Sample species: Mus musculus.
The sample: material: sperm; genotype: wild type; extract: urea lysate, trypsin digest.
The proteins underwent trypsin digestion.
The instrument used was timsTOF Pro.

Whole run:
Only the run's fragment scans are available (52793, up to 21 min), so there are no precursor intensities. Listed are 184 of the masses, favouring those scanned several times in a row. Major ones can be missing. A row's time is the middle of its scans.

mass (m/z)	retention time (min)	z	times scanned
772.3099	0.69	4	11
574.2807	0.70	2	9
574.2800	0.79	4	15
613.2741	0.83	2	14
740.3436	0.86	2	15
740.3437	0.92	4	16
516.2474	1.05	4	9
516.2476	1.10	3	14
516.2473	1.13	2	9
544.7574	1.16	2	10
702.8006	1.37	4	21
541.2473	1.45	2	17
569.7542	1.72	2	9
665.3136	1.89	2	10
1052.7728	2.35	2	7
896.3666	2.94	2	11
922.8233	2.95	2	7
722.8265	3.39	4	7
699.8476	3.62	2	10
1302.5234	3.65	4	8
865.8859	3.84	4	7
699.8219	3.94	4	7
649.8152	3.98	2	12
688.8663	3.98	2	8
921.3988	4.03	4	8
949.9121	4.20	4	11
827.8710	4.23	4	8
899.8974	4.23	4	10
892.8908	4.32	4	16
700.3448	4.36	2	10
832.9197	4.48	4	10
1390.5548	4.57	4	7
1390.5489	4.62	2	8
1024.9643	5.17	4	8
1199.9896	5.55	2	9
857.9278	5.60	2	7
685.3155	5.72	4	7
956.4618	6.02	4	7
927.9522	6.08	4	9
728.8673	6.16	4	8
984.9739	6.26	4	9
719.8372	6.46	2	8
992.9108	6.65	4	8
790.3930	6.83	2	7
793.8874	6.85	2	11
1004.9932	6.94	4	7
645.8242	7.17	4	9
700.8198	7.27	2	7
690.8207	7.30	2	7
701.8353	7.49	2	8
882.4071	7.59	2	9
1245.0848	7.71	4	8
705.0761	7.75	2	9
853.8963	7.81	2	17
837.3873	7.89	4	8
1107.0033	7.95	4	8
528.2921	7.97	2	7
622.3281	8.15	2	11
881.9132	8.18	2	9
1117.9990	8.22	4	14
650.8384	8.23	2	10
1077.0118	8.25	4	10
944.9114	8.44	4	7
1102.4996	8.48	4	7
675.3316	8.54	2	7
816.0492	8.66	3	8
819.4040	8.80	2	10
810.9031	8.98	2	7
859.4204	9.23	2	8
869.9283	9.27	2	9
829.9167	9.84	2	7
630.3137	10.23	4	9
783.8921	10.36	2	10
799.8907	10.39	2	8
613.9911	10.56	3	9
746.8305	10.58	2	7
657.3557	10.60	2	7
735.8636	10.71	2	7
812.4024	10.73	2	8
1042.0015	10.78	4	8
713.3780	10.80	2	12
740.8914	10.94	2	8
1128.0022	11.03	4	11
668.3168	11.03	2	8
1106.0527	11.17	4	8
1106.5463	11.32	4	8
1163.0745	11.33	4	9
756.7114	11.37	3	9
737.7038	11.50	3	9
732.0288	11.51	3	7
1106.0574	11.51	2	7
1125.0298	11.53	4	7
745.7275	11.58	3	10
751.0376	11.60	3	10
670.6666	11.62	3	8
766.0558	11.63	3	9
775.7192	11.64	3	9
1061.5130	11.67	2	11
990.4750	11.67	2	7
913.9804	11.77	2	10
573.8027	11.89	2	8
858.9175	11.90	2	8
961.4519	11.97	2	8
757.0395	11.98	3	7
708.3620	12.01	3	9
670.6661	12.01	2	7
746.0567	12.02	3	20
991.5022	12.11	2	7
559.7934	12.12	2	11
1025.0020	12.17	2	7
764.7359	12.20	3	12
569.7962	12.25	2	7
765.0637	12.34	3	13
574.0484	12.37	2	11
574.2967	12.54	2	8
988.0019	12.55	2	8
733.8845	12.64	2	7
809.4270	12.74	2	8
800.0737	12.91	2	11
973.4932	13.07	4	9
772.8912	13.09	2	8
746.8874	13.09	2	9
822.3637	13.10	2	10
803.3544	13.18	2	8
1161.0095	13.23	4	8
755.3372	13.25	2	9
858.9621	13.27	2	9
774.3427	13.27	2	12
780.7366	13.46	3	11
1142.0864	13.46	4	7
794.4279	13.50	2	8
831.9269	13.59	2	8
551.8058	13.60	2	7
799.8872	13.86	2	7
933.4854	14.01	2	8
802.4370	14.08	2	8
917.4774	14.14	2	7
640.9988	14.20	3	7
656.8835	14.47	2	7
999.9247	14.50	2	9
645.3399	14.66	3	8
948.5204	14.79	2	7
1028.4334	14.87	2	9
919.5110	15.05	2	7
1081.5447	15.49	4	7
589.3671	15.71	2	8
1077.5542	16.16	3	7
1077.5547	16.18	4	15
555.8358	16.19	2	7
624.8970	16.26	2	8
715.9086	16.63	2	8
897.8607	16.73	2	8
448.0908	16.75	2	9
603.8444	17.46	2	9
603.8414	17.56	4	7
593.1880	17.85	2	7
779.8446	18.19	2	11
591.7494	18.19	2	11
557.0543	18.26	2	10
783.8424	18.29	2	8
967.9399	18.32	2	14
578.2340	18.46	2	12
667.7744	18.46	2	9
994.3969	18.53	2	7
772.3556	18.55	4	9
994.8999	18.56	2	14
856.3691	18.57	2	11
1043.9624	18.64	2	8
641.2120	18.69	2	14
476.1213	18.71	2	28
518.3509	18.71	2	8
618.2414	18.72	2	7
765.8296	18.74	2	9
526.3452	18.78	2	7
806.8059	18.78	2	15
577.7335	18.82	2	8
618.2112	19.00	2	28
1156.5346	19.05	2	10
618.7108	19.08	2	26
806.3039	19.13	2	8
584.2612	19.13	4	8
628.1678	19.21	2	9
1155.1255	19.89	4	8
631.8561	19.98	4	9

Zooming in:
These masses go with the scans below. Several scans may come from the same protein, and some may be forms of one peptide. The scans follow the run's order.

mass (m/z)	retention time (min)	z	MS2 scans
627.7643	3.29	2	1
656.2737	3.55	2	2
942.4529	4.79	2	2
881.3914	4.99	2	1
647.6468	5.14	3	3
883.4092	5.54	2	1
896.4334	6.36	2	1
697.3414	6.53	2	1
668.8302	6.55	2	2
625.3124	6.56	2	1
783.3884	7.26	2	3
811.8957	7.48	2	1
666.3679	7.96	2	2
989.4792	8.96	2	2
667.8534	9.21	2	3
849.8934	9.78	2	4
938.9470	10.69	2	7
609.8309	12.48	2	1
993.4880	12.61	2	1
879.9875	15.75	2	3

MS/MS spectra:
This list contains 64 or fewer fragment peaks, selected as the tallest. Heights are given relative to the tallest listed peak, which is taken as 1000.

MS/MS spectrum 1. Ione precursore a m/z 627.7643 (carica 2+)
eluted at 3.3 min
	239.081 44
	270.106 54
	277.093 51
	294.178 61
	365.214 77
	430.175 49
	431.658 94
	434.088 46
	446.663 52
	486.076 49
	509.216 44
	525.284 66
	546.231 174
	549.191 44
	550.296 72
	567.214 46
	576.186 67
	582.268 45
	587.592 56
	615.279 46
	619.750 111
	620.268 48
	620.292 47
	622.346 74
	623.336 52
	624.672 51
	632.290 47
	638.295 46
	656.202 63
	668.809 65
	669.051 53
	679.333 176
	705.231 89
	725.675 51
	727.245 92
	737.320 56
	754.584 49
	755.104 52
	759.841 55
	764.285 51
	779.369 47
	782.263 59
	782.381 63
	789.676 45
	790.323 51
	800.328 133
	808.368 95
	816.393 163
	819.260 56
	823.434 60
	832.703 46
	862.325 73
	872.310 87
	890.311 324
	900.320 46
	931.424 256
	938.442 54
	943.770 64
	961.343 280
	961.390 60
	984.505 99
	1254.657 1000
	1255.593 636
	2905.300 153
Marked peaks:
ion	m/z
y2	294.178
y3	365.214
y5	550.296
y6	679.333
y7	816.393
y8	931.424
y9^2	546.231
b4	576.186
b5	705.231
b6	819.260
b7	890.311
b8	961.343
b7-H2O	872.310
Proposed peptides:
1) YC(+57.02)DHENAAFK [99%]
Source protein: Torsin-1A-interacting protein 1 (Tor1aip1, Q921T2) (or a close relative)

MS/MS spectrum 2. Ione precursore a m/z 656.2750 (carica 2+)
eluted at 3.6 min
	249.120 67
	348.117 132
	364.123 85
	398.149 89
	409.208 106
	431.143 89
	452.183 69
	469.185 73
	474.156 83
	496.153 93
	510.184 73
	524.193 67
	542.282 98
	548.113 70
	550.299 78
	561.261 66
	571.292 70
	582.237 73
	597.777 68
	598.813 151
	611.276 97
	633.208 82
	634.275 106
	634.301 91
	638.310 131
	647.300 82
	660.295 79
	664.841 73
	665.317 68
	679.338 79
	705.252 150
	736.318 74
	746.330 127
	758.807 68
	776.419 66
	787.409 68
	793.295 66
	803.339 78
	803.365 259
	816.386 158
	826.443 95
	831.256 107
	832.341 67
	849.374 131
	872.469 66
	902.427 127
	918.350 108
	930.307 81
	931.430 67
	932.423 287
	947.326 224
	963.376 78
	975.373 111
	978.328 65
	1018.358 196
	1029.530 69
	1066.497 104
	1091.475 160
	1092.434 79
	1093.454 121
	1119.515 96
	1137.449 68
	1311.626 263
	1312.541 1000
Against scan 1, the neutral mass is about 57.02 Da heavier. Shared peaks include that scan's y5, y6, y7 and y8. Moved by the same mass: scan 1's b4 to 633.208, b7 to 947.326, b8 to 1018.358.
Marked peaks:
ion	m/z
y5	550.299
y6	679.338
y7	816.386
y8	931.430
y9	1091.475
b3	496.153
b4	633.208
b7	947.326
b8	1018.358
b7-NH3	930.307
Proposed peptides:
1) (+57.02)-YC(+57.02)DHENAAFK [85%]
Source protein: Torsin-1A-interacting protein 1 (Tor1aip1, Q921T2) (or a close relative)

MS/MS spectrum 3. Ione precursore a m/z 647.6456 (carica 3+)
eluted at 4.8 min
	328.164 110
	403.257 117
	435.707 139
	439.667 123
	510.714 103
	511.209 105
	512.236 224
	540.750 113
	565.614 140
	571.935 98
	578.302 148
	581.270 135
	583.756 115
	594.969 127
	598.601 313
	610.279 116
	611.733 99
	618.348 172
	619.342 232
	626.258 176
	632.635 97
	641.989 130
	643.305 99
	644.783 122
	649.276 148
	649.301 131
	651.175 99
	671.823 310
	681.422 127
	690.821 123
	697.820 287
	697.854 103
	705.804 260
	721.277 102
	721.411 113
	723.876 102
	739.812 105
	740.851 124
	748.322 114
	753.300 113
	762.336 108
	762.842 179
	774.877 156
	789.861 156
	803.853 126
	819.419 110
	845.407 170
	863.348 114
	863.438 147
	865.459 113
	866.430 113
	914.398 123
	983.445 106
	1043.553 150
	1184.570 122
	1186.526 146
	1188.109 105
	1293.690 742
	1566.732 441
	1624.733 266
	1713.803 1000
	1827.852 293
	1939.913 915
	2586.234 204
Marked peaks: none made
Proposed peptides: unknown

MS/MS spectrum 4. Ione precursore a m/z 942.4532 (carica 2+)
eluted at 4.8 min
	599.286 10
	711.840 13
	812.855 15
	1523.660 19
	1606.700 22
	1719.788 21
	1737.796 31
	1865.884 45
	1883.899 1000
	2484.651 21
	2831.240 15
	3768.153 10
Marked peaks:
ion	m/z
y12^2	711.840
b5	599.286
b13	1523.660
b14^2	812.855
b15	1737.796
b14-H2O	1606.700
b15-H2O	1719.788
prec	1883.899
Proposed peptides:
1) LNFSHGTHEYHAETIK [90%]
Source protein: Pyruvate kinase PKM (Pkm, P52480)

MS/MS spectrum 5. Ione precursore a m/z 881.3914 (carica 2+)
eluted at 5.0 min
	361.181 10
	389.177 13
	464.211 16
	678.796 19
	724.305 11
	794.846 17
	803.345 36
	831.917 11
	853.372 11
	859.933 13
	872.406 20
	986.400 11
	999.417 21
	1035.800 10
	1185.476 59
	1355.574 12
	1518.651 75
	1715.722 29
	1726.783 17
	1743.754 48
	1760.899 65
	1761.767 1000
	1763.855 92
Marked peaks:
ion	m/z
y3	361.181
y8	999.417
y10	1185.476
y12	1355.574
y13	1518.651
y14^2	803.345
b4	464.211
y6-NH3	724.305
b3-H2O	389.177
prec	1761.767
Proposed peptides:
1) (+57.02)-VSYGIGEEEHDQEGR [85%]
Source protein: DNA repair nuclease/redox regulator APEX1 (Apex1, P28352)

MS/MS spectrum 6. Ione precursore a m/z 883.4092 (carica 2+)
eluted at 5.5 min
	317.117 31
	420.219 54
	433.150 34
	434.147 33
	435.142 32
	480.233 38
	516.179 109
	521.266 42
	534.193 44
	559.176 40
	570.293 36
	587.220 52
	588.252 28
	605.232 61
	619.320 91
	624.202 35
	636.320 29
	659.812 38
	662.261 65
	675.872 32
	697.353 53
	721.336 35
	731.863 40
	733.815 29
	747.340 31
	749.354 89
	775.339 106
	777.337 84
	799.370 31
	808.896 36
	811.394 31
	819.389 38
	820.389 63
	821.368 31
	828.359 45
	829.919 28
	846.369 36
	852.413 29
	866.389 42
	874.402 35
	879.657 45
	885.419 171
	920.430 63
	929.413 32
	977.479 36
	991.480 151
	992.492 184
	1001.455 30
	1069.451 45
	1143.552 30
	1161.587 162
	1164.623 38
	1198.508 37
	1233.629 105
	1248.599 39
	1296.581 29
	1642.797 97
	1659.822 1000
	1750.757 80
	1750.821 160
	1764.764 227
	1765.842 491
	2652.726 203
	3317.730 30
Marked peaks:
ion	m/z
y6	619.320
y8	819.389
y9	920.430
y10	991.480
y12	1161.587
y16^2	811.394
b3	433.150
b4	534.193
b5	605.232
b6	662.261
b7	775.339
b8	846.369
b4-H2O	516.179
b5-H2O	587.220
b8-H2O	828.359
b9-H2O	929.413
b10-NH3	1001.455
a7	747.340
prec-H2O^2	874.402
y10 13C	992.492
Proposed peptides:
1) (+57.02)-SC(+57.02)QTAGIATAESSAQAR [85%]
Source protein: Cytoplasmic dynein 2 intermediate chain 2 (Dync2i2, Q5U4F6)

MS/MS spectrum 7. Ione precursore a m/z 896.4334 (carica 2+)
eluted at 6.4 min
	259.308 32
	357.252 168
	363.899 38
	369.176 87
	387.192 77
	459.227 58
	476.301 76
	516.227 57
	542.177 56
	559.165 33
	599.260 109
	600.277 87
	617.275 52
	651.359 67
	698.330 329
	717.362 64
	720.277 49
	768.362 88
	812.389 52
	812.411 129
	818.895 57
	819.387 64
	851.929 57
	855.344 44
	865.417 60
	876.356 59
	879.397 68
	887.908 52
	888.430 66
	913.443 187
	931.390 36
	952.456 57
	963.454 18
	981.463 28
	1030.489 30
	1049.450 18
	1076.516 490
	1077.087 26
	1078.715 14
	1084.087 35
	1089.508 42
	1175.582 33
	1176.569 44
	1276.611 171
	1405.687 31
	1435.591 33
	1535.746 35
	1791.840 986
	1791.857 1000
Marked peaks:
ion	m/z
y3	357.252
y7	812.411
y8	913.443
y9	1076.516
y10	1175.582
y11	1276.611
y12	1405.687
b3	387.192
b4	516.227
b5	617.275
b7	879.397
b12	1435.591
b3-H2O	369.176
b5-H2O	599.260
b6-H2O	698.330
prec-NH3^2	887.908
prec	1791.857
Proposed peptides:
1) (+57.02)-VTEETVYTC(+57.02)TGHPLK [60%]
2) VTE(+57.02)ETVYTC(+57.02)TGHPLK [10%]
Source protein: Replication factor C subunit 5 (Rfc5, Q9D0F6), if the peptide is right

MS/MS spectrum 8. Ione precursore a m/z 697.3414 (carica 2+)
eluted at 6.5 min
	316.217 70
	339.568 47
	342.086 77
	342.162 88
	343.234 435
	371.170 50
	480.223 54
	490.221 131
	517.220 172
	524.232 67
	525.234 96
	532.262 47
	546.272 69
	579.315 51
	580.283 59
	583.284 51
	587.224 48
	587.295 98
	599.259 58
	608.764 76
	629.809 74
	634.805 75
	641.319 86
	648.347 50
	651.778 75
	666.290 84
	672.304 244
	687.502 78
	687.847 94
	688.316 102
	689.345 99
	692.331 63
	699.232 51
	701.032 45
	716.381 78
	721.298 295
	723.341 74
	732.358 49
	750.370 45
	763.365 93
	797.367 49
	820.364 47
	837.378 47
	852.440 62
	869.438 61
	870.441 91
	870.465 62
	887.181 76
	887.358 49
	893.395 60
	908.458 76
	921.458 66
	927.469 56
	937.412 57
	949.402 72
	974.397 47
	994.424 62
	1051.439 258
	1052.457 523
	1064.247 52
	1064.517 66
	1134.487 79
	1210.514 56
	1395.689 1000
Marked peaks:
ion	m/z
y3	343.234
y7	869.438
y8^2	532.262
b5	525.234
b6	672.304
b9	1051.439
b9-H2O^2	517.220
Proposed peptides:
1) SGSVH(+57.02)FYTDPVK [35%]
Source protein: Succinyl-CoA:3-ketoacid coenzyme A transferase 2A, mitochondrial (Oxct2a, Q9JJN4) (or a close relative), if the peptide is right

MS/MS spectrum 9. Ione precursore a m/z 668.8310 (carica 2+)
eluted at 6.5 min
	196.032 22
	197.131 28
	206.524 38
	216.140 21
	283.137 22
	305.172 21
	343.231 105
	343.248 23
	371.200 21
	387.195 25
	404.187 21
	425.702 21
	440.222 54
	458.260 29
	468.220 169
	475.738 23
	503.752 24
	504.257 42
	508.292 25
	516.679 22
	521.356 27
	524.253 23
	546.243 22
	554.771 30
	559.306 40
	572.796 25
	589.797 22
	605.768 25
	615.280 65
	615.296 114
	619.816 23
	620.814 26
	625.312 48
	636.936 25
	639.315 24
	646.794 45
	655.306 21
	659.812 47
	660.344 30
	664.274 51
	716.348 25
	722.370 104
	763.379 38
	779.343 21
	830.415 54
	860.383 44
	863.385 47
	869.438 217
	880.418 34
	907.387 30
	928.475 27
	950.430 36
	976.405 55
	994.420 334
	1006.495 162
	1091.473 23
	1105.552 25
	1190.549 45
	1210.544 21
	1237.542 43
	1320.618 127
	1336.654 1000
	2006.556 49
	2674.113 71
Marked peaks:
ion	m/z
y3	343.231
y4	458.260
y5	559.306
y6	722.370
y7	869.438
y8	1006.495
y8^2	503.752
y9	1105.552
y11^2	625.312
b5	468.220
b6	615.296
b9	994.420
b10	1091.473
b10^2	546.243
b11	1190.549
b9-H2O	976.405
a5	440.222
prec	1336.654
Proposed peptides:
1) SGSVHFYTDPVK [99%]
Source protein: Succinyl-CoA:3-ketoacid coenzyme A transferase 2A, mitochondrial (Oxct2a, Q9JJN4) (or a close relative)

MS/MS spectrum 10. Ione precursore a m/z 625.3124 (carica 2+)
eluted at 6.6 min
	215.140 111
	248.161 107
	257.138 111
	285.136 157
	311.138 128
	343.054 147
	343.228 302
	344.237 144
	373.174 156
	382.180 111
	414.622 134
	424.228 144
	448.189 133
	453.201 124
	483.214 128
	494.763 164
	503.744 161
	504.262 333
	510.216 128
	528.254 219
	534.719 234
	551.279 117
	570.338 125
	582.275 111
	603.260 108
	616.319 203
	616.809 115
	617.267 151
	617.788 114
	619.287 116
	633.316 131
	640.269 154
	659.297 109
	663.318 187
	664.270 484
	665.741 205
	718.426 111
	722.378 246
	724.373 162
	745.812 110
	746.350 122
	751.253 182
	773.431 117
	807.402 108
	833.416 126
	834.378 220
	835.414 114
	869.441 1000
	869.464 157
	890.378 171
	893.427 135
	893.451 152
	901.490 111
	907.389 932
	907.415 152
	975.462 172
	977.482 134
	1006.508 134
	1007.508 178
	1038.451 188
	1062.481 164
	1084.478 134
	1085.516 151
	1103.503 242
Compared with scan 9, this peptide measures about 87.04 Da lighter. Shared peaks include scan 9's y3, y6, y7, y8 and y8^2. Shifted by that mass: scan 9's b6 to 528.254 (b5 here), b9 to 907.389 (b8 here), b11 to 1103.503 (b10 here).
Marked peaks:
ion	m/z
y3	343.228
y6	722.378
y7	869.441
y8	1006.508
y8^2	503.744
b5	528.254
b8	907.389
b10	1103.503
b10-H2O	1085.516
prec-H2O^2	616.319
prec-NH3^2	616.809
Proposed peptides:
1) GSVHFYTDPVK [98%]
Source protein: Succinyl-CoA:3-ketoacid coenzyme A transferase 2A, mitochondrial (Oxct2a, Q9JJN4) (or a close relative)

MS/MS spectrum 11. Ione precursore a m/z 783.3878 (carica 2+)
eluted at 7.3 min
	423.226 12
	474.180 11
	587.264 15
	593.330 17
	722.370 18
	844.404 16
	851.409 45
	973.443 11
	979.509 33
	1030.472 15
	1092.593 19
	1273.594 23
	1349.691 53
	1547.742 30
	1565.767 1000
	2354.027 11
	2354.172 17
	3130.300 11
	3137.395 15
Marked peaks:
ion	m/z
y3	423.226
y5	593.330
y6	722.370
y7	851.409
y8	979.509
y9	1092.593
y11	1349.691
b4	474.180
b5	587.264
b7	844.404
b8	973.443
b9	1030.472
prec	1565.767
Proposed peptides:
1) SEEQLKEEGIEFK [99%]
Source protein: Dihydrolipoyl dehydrogenase, mitochondrial (Dld, O08749)

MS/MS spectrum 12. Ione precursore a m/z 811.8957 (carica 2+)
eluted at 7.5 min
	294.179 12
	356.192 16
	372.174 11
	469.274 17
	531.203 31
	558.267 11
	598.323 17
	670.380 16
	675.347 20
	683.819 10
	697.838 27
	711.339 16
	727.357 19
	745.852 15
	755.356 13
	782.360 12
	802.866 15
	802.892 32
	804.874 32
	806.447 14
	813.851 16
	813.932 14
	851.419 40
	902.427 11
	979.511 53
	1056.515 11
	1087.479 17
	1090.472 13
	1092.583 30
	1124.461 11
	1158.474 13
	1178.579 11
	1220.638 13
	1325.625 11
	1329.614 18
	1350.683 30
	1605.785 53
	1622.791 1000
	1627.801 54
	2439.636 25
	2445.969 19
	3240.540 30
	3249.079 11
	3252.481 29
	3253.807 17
Marked peaks:
ion	m/z
y2	294.179
y7	851.419
y8	979.511
y9	1092.583
y10	1220.638
y11^2	675.347
b4	531.203
b9	1087.479
b11	1329.614
b6-NH3	755.356
prec-H2O^2	802.892
prec	1622.791
Proposed peptides:
1) (+57.02)-SEEQLKEEGIEFK [35%]
Source protein: Dihydrolipoyl dehydrogenase, mitochondrial (Dld, O08749), if the peptide is right

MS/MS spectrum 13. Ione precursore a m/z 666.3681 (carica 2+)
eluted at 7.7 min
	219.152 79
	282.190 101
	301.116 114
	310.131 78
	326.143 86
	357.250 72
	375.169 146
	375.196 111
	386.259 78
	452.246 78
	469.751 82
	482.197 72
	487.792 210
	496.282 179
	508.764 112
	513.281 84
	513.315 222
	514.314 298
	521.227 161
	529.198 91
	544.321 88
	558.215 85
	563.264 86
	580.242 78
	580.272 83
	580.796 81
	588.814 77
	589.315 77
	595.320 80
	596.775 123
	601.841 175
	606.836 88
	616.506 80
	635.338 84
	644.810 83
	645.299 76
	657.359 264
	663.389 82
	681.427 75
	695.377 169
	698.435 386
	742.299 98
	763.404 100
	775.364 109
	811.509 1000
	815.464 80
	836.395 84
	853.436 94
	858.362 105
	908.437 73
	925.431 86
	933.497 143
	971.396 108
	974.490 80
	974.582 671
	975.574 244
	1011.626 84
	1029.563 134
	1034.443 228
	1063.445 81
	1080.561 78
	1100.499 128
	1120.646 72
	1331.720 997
Marked peaks:
ion	m/z
y4	513.315
y5	698.435
y6	811.509
y7	974.582
y7^2	487.792
y9^2	601.841
b4	521.227
b8	1029.563
y4-NH3	496.282
prec-H2O^2	657.359
Proposed peptides:
1) EDLYLK(+57.02)PIQR [90%]
Source protein: Elongation factor 2 (Eef2, P58252)

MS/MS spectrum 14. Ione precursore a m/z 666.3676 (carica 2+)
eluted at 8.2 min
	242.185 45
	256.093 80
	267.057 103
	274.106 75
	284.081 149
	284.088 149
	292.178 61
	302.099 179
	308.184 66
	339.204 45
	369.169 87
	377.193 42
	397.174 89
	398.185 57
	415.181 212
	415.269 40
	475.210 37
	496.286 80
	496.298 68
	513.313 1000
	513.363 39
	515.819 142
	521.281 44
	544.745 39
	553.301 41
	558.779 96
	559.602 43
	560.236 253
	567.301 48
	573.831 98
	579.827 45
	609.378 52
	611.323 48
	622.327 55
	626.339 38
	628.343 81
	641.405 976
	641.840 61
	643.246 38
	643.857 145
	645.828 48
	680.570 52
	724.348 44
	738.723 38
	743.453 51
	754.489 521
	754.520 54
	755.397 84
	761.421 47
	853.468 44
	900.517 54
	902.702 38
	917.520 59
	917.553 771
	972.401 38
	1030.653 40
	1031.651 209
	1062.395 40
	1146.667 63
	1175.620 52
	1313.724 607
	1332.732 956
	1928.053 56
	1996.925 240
Marked peaks:
ion	m/z
y4	513.313
y5	641.405
y6	754.489
y7	917.553
y8^2	515.819
b2	302.099
b3	415.181
y4-NH3	496.286
y7-NH3	900.517
b2-H2O	284.088
b3-H2O	397.174
b4-H2O	560.236
a2	274.106
int LK	242.185
int PIQ	339.204
Proposed peptides:
1) ED(+57.02)LYLKPIQR [40%]
2) E(+57.02)DLYLKPIQR [30%]
Source protein: Elongation factor 2 (Eef2, P58252), if the peptide is right

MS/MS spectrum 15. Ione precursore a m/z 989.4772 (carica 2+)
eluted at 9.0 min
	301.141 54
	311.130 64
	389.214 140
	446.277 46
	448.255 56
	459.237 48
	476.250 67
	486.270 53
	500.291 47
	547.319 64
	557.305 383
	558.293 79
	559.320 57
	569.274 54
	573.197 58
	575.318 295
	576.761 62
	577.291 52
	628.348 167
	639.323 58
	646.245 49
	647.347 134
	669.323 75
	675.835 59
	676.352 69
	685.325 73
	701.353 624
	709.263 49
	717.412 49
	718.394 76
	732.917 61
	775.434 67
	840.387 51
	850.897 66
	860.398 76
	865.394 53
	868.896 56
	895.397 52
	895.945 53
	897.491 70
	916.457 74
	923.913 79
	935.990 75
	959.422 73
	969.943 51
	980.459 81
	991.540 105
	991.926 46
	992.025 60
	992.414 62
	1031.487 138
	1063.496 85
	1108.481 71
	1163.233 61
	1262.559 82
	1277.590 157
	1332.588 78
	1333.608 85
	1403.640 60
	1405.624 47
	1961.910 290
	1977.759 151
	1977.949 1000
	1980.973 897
Marked peaks:
ion	m/z
y6	701.353
y8	916.457
y9	1031.487
y12	1332.588
y13	1403.640
b3	389.214
b4	476.250
b5	575.318
b12	1277.590
y16-NH3^2	850.897
b5-H2O	557.305
b5-NH3	558.293
b6-H2O	628.348
a4	448.255
prec-H2O^2	980.459
prec	1977.949
Proposed peptides:
1) FLQSVAATEDSQPSDNLR [90%]
Source protein: Maestro heat-like repeat family member 4 (Mroh4, A0A5F8MPT5)

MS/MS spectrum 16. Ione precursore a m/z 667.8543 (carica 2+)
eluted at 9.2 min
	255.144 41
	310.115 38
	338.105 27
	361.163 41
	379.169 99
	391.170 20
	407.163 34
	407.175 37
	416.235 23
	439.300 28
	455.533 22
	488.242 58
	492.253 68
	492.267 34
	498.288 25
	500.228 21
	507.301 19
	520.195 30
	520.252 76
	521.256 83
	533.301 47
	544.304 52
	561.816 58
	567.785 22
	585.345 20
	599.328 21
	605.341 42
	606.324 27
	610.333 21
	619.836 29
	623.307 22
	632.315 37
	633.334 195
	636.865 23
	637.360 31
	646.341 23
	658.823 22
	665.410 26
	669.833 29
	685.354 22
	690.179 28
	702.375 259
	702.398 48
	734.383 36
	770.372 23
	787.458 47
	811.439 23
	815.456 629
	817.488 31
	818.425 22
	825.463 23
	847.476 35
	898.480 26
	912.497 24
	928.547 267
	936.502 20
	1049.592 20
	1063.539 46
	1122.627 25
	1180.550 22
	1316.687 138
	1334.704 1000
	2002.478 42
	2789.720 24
Marked peaks:
ion	m/z
y4	488.242
y6	702.375
y7	815.456
y8	928.547
y9^2	533.301
y10	1122.627
y10^2	561.816
b4	407.163
b5	520.252
b6	633.334
b7	734.383
b8	847.476
b10	1063.539
y2-NH3	255.144
y6-NH3	685.354
y11-H2O^2	610.333
a4	379.169
a5	492.253
a6	605.341
prec	1334.704
int DGH	310.115
Proposed peptides:
1) PDGHLITLSEPR [99%]
Source protein: Succinyl-CoA:3-ketoacid coenzyme A transferase 2A, mitochondrial (Oxct2a, Q9JJN4) (or a close relative)

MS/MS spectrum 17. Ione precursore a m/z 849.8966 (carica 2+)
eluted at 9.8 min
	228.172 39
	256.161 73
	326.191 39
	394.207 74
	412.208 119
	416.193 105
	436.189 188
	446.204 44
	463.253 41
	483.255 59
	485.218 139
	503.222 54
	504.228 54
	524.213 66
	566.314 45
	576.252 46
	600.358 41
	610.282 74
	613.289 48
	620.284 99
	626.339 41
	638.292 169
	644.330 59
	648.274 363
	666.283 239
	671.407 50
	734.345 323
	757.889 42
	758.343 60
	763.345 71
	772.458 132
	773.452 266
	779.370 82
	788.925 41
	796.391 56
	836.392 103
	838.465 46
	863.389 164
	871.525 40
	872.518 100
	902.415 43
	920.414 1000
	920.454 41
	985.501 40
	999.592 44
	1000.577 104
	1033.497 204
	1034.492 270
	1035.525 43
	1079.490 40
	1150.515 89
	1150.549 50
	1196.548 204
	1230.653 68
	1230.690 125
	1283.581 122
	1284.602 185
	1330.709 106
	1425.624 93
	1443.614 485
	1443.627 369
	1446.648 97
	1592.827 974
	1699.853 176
Marked peaks:
ion	m/z
y3	436.189
y6	734.345
y7	863.389
y8	920.414
y9	1033.497
y10	1196.548
y11	1283.581
y12	1443.627
b2	256.161
b3	416.193
b4	503.222
b5	666.283
b6	779.370
b7	836.392
b9	1079.490
b10	1150.515
y8-H2O	902.415
y12-H2O	1425.624
y13-NH3^2	763.345
b4-H2O	485.218
b5-H2O	648.274
a2	228.172
a5	638.292
int C(+57.02)SYL	524.213
Proposed peptides:
1) (+57.02)-VVC(+57.02)SYLGENALC(+57.02)EK [70%]
Source protein: Succinyl-CoA:3-ketoacid coenzyme A transferase 2A, mitochondrial (Oxct2a, Q9JJN4) (or a close relative), if the peptide is right

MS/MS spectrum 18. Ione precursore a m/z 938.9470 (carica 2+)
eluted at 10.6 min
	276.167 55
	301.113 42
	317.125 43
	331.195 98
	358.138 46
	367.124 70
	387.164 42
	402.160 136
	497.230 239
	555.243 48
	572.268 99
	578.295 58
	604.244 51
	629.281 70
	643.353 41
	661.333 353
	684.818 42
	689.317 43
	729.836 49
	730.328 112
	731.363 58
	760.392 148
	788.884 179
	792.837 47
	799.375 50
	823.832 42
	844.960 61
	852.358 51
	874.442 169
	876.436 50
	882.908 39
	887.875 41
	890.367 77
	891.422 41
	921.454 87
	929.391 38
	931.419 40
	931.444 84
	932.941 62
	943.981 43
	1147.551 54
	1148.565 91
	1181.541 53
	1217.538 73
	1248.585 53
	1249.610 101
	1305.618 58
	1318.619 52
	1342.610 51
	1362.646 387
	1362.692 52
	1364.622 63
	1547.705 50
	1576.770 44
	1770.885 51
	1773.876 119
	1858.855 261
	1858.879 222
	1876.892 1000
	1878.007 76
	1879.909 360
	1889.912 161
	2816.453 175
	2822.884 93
Marked peaks:
ion	m/z
y3	331.195
y6	661.333
y7	760.392
y8	874.442
y10	1147.551
y11	1248.585
y12	1305.618
y13	1362.646
y15	1576.770
y15^2	788.884
b2	301.113
b3	402.160
b5	572.268
b6	629.281
b7	730.328
b8	890.367
b4-H2O	497.230
b5-NH3	555.243
int VGC(+57.02)	317.125
Proposed peptides:
1) (+57.02)-NETLGGTC(+57.02)LNVGC(+57.02)IPSK [60%]
2) NE(+57.02)TLGGTC(+57.02)LNVGC(+57.02)IPSK [10%]
Source protein: Dihydrolipoyl dehydrogenase, mitochondrial (Dld, O08749), if the peptide is right

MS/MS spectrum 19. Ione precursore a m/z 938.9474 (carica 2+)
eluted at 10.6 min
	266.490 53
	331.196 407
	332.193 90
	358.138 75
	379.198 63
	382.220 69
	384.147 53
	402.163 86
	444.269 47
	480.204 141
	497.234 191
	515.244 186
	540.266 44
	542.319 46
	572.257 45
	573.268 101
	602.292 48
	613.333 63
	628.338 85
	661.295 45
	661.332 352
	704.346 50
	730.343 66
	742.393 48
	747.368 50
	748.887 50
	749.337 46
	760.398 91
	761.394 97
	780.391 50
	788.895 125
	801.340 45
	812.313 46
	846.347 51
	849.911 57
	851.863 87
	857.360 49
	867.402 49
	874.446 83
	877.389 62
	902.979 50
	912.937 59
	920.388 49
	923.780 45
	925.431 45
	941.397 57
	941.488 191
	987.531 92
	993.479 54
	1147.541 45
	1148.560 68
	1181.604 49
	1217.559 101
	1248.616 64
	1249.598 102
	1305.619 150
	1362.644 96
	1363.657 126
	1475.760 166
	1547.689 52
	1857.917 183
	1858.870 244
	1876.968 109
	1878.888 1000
Marked peaks:
ion	m/z
y3	331.196
y6	661.332
y7	760.398
y8	874.446
y9	987.531
y10	1147.541
y11	1248.616
y12	1305.619
y13	1362.644
y14	1475.760
y15^2	788.895
b3	402.163
b4	515.244
b5	572.257
b7	730.343
y7-H2O	742.393
y15-NH3^2	780.391
b3-H2O	384.147
b4-H2O	497.234
y13 13C	1363.657
Proposed peptides:
1) (+57.02)-NETLGGTC(+57.02)LNVGC(+57.02)IPSK [70%]
Source protein: Dihydrolipoyl dehydrogenase, mitochondrial (Dld, O08749), if the peptide is right

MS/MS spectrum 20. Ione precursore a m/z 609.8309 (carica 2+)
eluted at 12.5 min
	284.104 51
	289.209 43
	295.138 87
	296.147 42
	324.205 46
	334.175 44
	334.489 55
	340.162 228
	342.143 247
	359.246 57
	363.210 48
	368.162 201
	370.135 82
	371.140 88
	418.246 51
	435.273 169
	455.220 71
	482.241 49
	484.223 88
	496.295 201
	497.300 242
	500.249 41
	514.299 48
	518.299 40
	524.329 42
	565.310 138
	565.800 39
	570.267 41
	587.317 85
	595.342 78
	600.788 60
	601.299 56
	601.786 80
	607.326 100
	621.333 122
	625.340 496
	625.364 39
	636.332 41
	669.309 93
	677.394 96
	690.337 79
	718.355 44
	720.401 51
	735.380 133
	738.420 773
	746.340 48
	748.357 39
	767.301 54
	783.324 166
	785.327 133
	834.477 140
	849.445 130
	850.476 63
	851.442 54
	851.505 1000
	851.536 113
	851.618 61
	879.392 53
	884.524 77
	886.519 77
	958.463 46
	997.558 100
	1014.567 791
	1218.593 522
Marked peaks:
ion	m/z
y4	496.295
y5	625.340
y6	738.420
y7	851.505
y8	1014.567
b2	368.162
y5-H2O	607.326
y7-NH3	834.477
a2	340.162
Proposed peptides:
1) (+57.02)-FYLLEHAIR [85%]
Source protein: Succinyl-CoA:3-ketoacid coenzyme A transferase 2A, mitochondrial (Oxct2a, Q9JJN4) (or a close relative)

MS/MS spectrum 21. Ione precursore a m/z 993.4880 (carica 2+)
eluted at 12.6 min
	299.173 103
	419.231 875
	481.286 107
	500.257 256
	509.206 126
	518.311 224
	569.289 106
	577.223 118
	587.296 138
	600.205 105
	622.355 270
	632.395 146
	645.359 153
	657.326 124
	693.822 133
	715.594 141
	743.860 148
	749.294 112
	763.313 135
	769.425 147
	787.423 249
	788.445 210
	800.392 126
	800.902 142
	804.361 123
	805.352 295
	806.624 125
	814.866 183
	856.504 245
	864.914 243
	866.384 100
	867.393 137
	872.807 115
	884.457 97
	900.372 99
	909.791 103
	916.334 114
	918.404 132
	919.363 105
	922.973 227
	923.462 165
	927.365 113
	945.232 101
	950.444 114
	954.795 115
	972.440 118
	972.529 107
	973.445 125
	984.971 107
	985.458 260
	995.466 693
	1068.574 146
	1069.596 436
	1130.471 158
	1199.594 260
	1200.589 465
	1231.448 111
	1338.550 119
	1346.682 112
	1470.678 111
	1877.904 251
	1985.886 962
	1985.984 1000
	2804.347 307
Marked peaks:
ion	m/z
y4	518.311
y7	856.504
y9	1068.574
y13^2	743.860
y14^2	800.392
y15^2	864.914
b5	587.296
b7	804.361
b8	918.404
b10	1130.471
b5-H2O	569.289
b8-H2O	900.372
b12-NH3	1338.550
prec-NH3^2	984.971
Proposed peptides:
1) (+57.02)-ISELSGC(+57.02)NPDPQIVPFR [60%]
2) ISE(+57.02)LSGC(+57.02)NPDPQIVPFR [5%]
Source protein: L-2-hydroxyglutarate dehydrogenase, mitochondrial (L2hgdh, Q91YP0), if the peptide is right

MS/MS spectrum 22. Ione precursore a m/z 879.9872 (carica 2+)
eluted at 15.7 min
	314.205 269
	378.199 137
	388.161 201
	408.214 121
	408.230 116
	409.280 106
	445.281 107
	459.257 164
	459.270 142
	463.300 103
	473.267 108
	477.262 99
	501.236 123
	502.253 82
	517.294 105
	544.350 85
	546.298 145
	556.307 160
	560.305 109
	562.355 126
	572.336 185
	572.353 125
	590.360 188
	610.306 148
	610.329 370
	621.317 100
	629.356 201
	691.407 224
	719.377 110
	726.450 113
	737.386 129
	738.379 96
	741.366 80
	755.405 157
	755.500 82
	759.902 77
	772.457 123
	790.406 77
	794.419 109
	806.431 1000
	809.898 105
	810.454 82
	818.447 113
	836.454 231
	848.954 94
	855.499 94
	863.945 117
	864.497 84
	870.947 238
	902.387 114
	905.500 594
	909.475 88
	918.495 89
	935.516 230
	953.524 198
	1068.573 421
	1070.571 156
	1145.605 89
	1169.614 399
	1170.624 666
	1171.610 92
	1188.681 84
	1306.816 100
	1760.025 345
Marked peaks:
ion	m/z
y3	408.230
y5	610.329
y7	806.431
y8	905.500
y9	1068.573
y10	1169.614
b3	378.199
b5	590.360
b6	691.407
b8	953.524
b4-H2O	473.267
b5-H2O	572.336
b7-H2O	836.454
b8-H2O	935.516
a5	562.355
int TLV	314.205
int YVPV	459.257
Proposed peptides:
1) LYTLVTYVPVTTFKN [99%]
Source protein: Large ribosomal subunit protein eL31 (Rpl31, P62900)

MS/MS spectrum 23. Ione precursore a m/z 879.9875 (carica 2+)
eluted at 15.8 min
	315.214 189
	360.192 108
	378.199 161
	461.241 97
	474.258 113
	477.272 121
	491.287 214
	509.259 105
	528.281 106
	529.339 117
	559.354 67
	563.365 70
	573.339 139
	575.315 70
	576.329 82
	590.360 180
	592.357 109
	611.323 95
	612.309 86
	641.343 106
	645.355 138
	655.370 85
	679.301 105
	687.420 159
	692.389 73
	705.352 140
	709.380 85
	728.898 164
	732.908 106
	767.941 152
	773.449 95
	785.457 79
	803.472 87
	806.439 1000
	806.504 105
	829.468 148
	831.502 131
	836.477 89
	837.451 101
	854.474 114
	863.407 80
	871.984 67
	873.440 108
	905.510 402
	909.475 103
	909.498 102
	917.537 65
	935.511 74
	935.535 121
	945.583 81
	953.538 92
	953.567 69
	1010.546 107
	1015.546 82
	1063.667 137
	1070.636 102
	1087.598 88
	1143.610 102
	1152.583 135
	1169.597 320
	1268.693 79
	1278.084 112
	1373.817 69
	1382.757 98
The same precursor as scan 22 and at about the same time. Recurring here: scan 22's b3, b5, b8, y7 and y8.
Marked peaks:
ion	m/z
y6	709.380
y7	806.439
y8	905.510
y11	1268.693
b3	378.199
b4	491.287
b5	590.360
b7	854.474
b8	953.538
y10-NH3	1152.583
y13-H2O^2	732.908
b3-H2O	360.192
b8-H2O	935.535
int TYVP	461.241
int YTLV	477.272
Proposed peptides:
1) LYTLVTYVPVTTFKN [90%]
Source protein: Large ribosomal subunit protein eL31 (Rpl31, P62900)

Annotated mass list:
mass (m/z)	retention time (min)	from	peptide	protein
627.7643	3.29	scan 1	YC(+57.02)DHENAAFK	Tor1aip1 (or a close relative)
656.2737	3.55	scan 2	(+57.02)-YC(+57.02)DHENAAFK	Tor1aip1 (or a close relative)
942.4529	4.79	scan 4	LNFSHGTHEYHAETIK	Pkm
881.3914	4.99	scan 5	(+57.02)-VSYGIGEEEHDQEGR	Apex1
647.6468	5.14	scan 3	unknown	-
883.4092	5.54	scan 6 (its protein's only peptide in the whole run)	(+57.02)-SC(+57.02)QTAGIATAESSAQAR	Dync2i2 (rests on one peptide)
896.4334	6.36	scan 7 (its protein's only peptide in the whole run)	(+57.02)-VTEETVYTC(+57.02)TGHPLK (uncertain)	Rfc5, if the peptide is right (rests on one peptide)
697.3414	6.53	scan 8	SGSVH(+57.02)FYTDPVK (only a guess)	Oxct2a (or a close relative), if the peptide is right
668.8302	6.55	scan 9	SGSVHFYTDPVK	Oxct2a (or a close relative)
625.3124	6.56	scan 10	GSVHFYTDPVK	Oxct2a (or a close relative)
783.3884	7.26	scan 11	SEEQLKEEGIEFK	Dld
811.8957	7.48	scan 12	(+57.02)-SEEQLKEEGIEFK (only a guess)	Dld, if the peptide is right
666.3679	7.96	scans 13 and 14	EDLYLK(+57.02)PIQR	Eef2
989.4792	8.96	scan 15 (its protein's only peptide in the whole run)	FLQSVAATEDSQPSDNLR	Mroh4 (rests on one peptide)
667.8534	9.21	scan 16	PDGHLITLSEPR	Oxct2a (or a close relative)
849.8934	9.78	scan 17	(+57.02)-VVC(+57.02)SYLGENALC(+57.02)EK (uncertain)	Oxct2a (or a close relative), if the peptide is right
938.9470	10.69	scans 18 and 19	(+57.02)-NETLGGTC(+57.02)LNVGC(+57.02)IPSK (uncertain)	Dld, if the peptide is right
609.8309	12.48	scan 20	(+57.02)-FYLLEHAIR	Oxct2a (or a close relative)
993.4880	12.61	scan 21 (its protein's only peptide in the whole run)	(+57.02)-ISELSGC(+57.02)NPDPQIVPFR (uncertain)	L2hgdh, if the peptide is right (rests on one peptide)
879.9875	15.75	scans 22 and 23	LYTLVTYVPVTTFKN	Rpl31

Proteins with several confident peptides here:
- Scans 9, 10, 16 and 20: 4 peptides of Succinyl-CoA:3-ketoacid coenzyme A transferase 2A, mitochondrial (Oxct2a, Q9JJN4). These scans cover residues 37-48, 176-187 and 196-204 of its 520 residues. Each could also come from a close relative. Scans 8 and 17 may belong here too.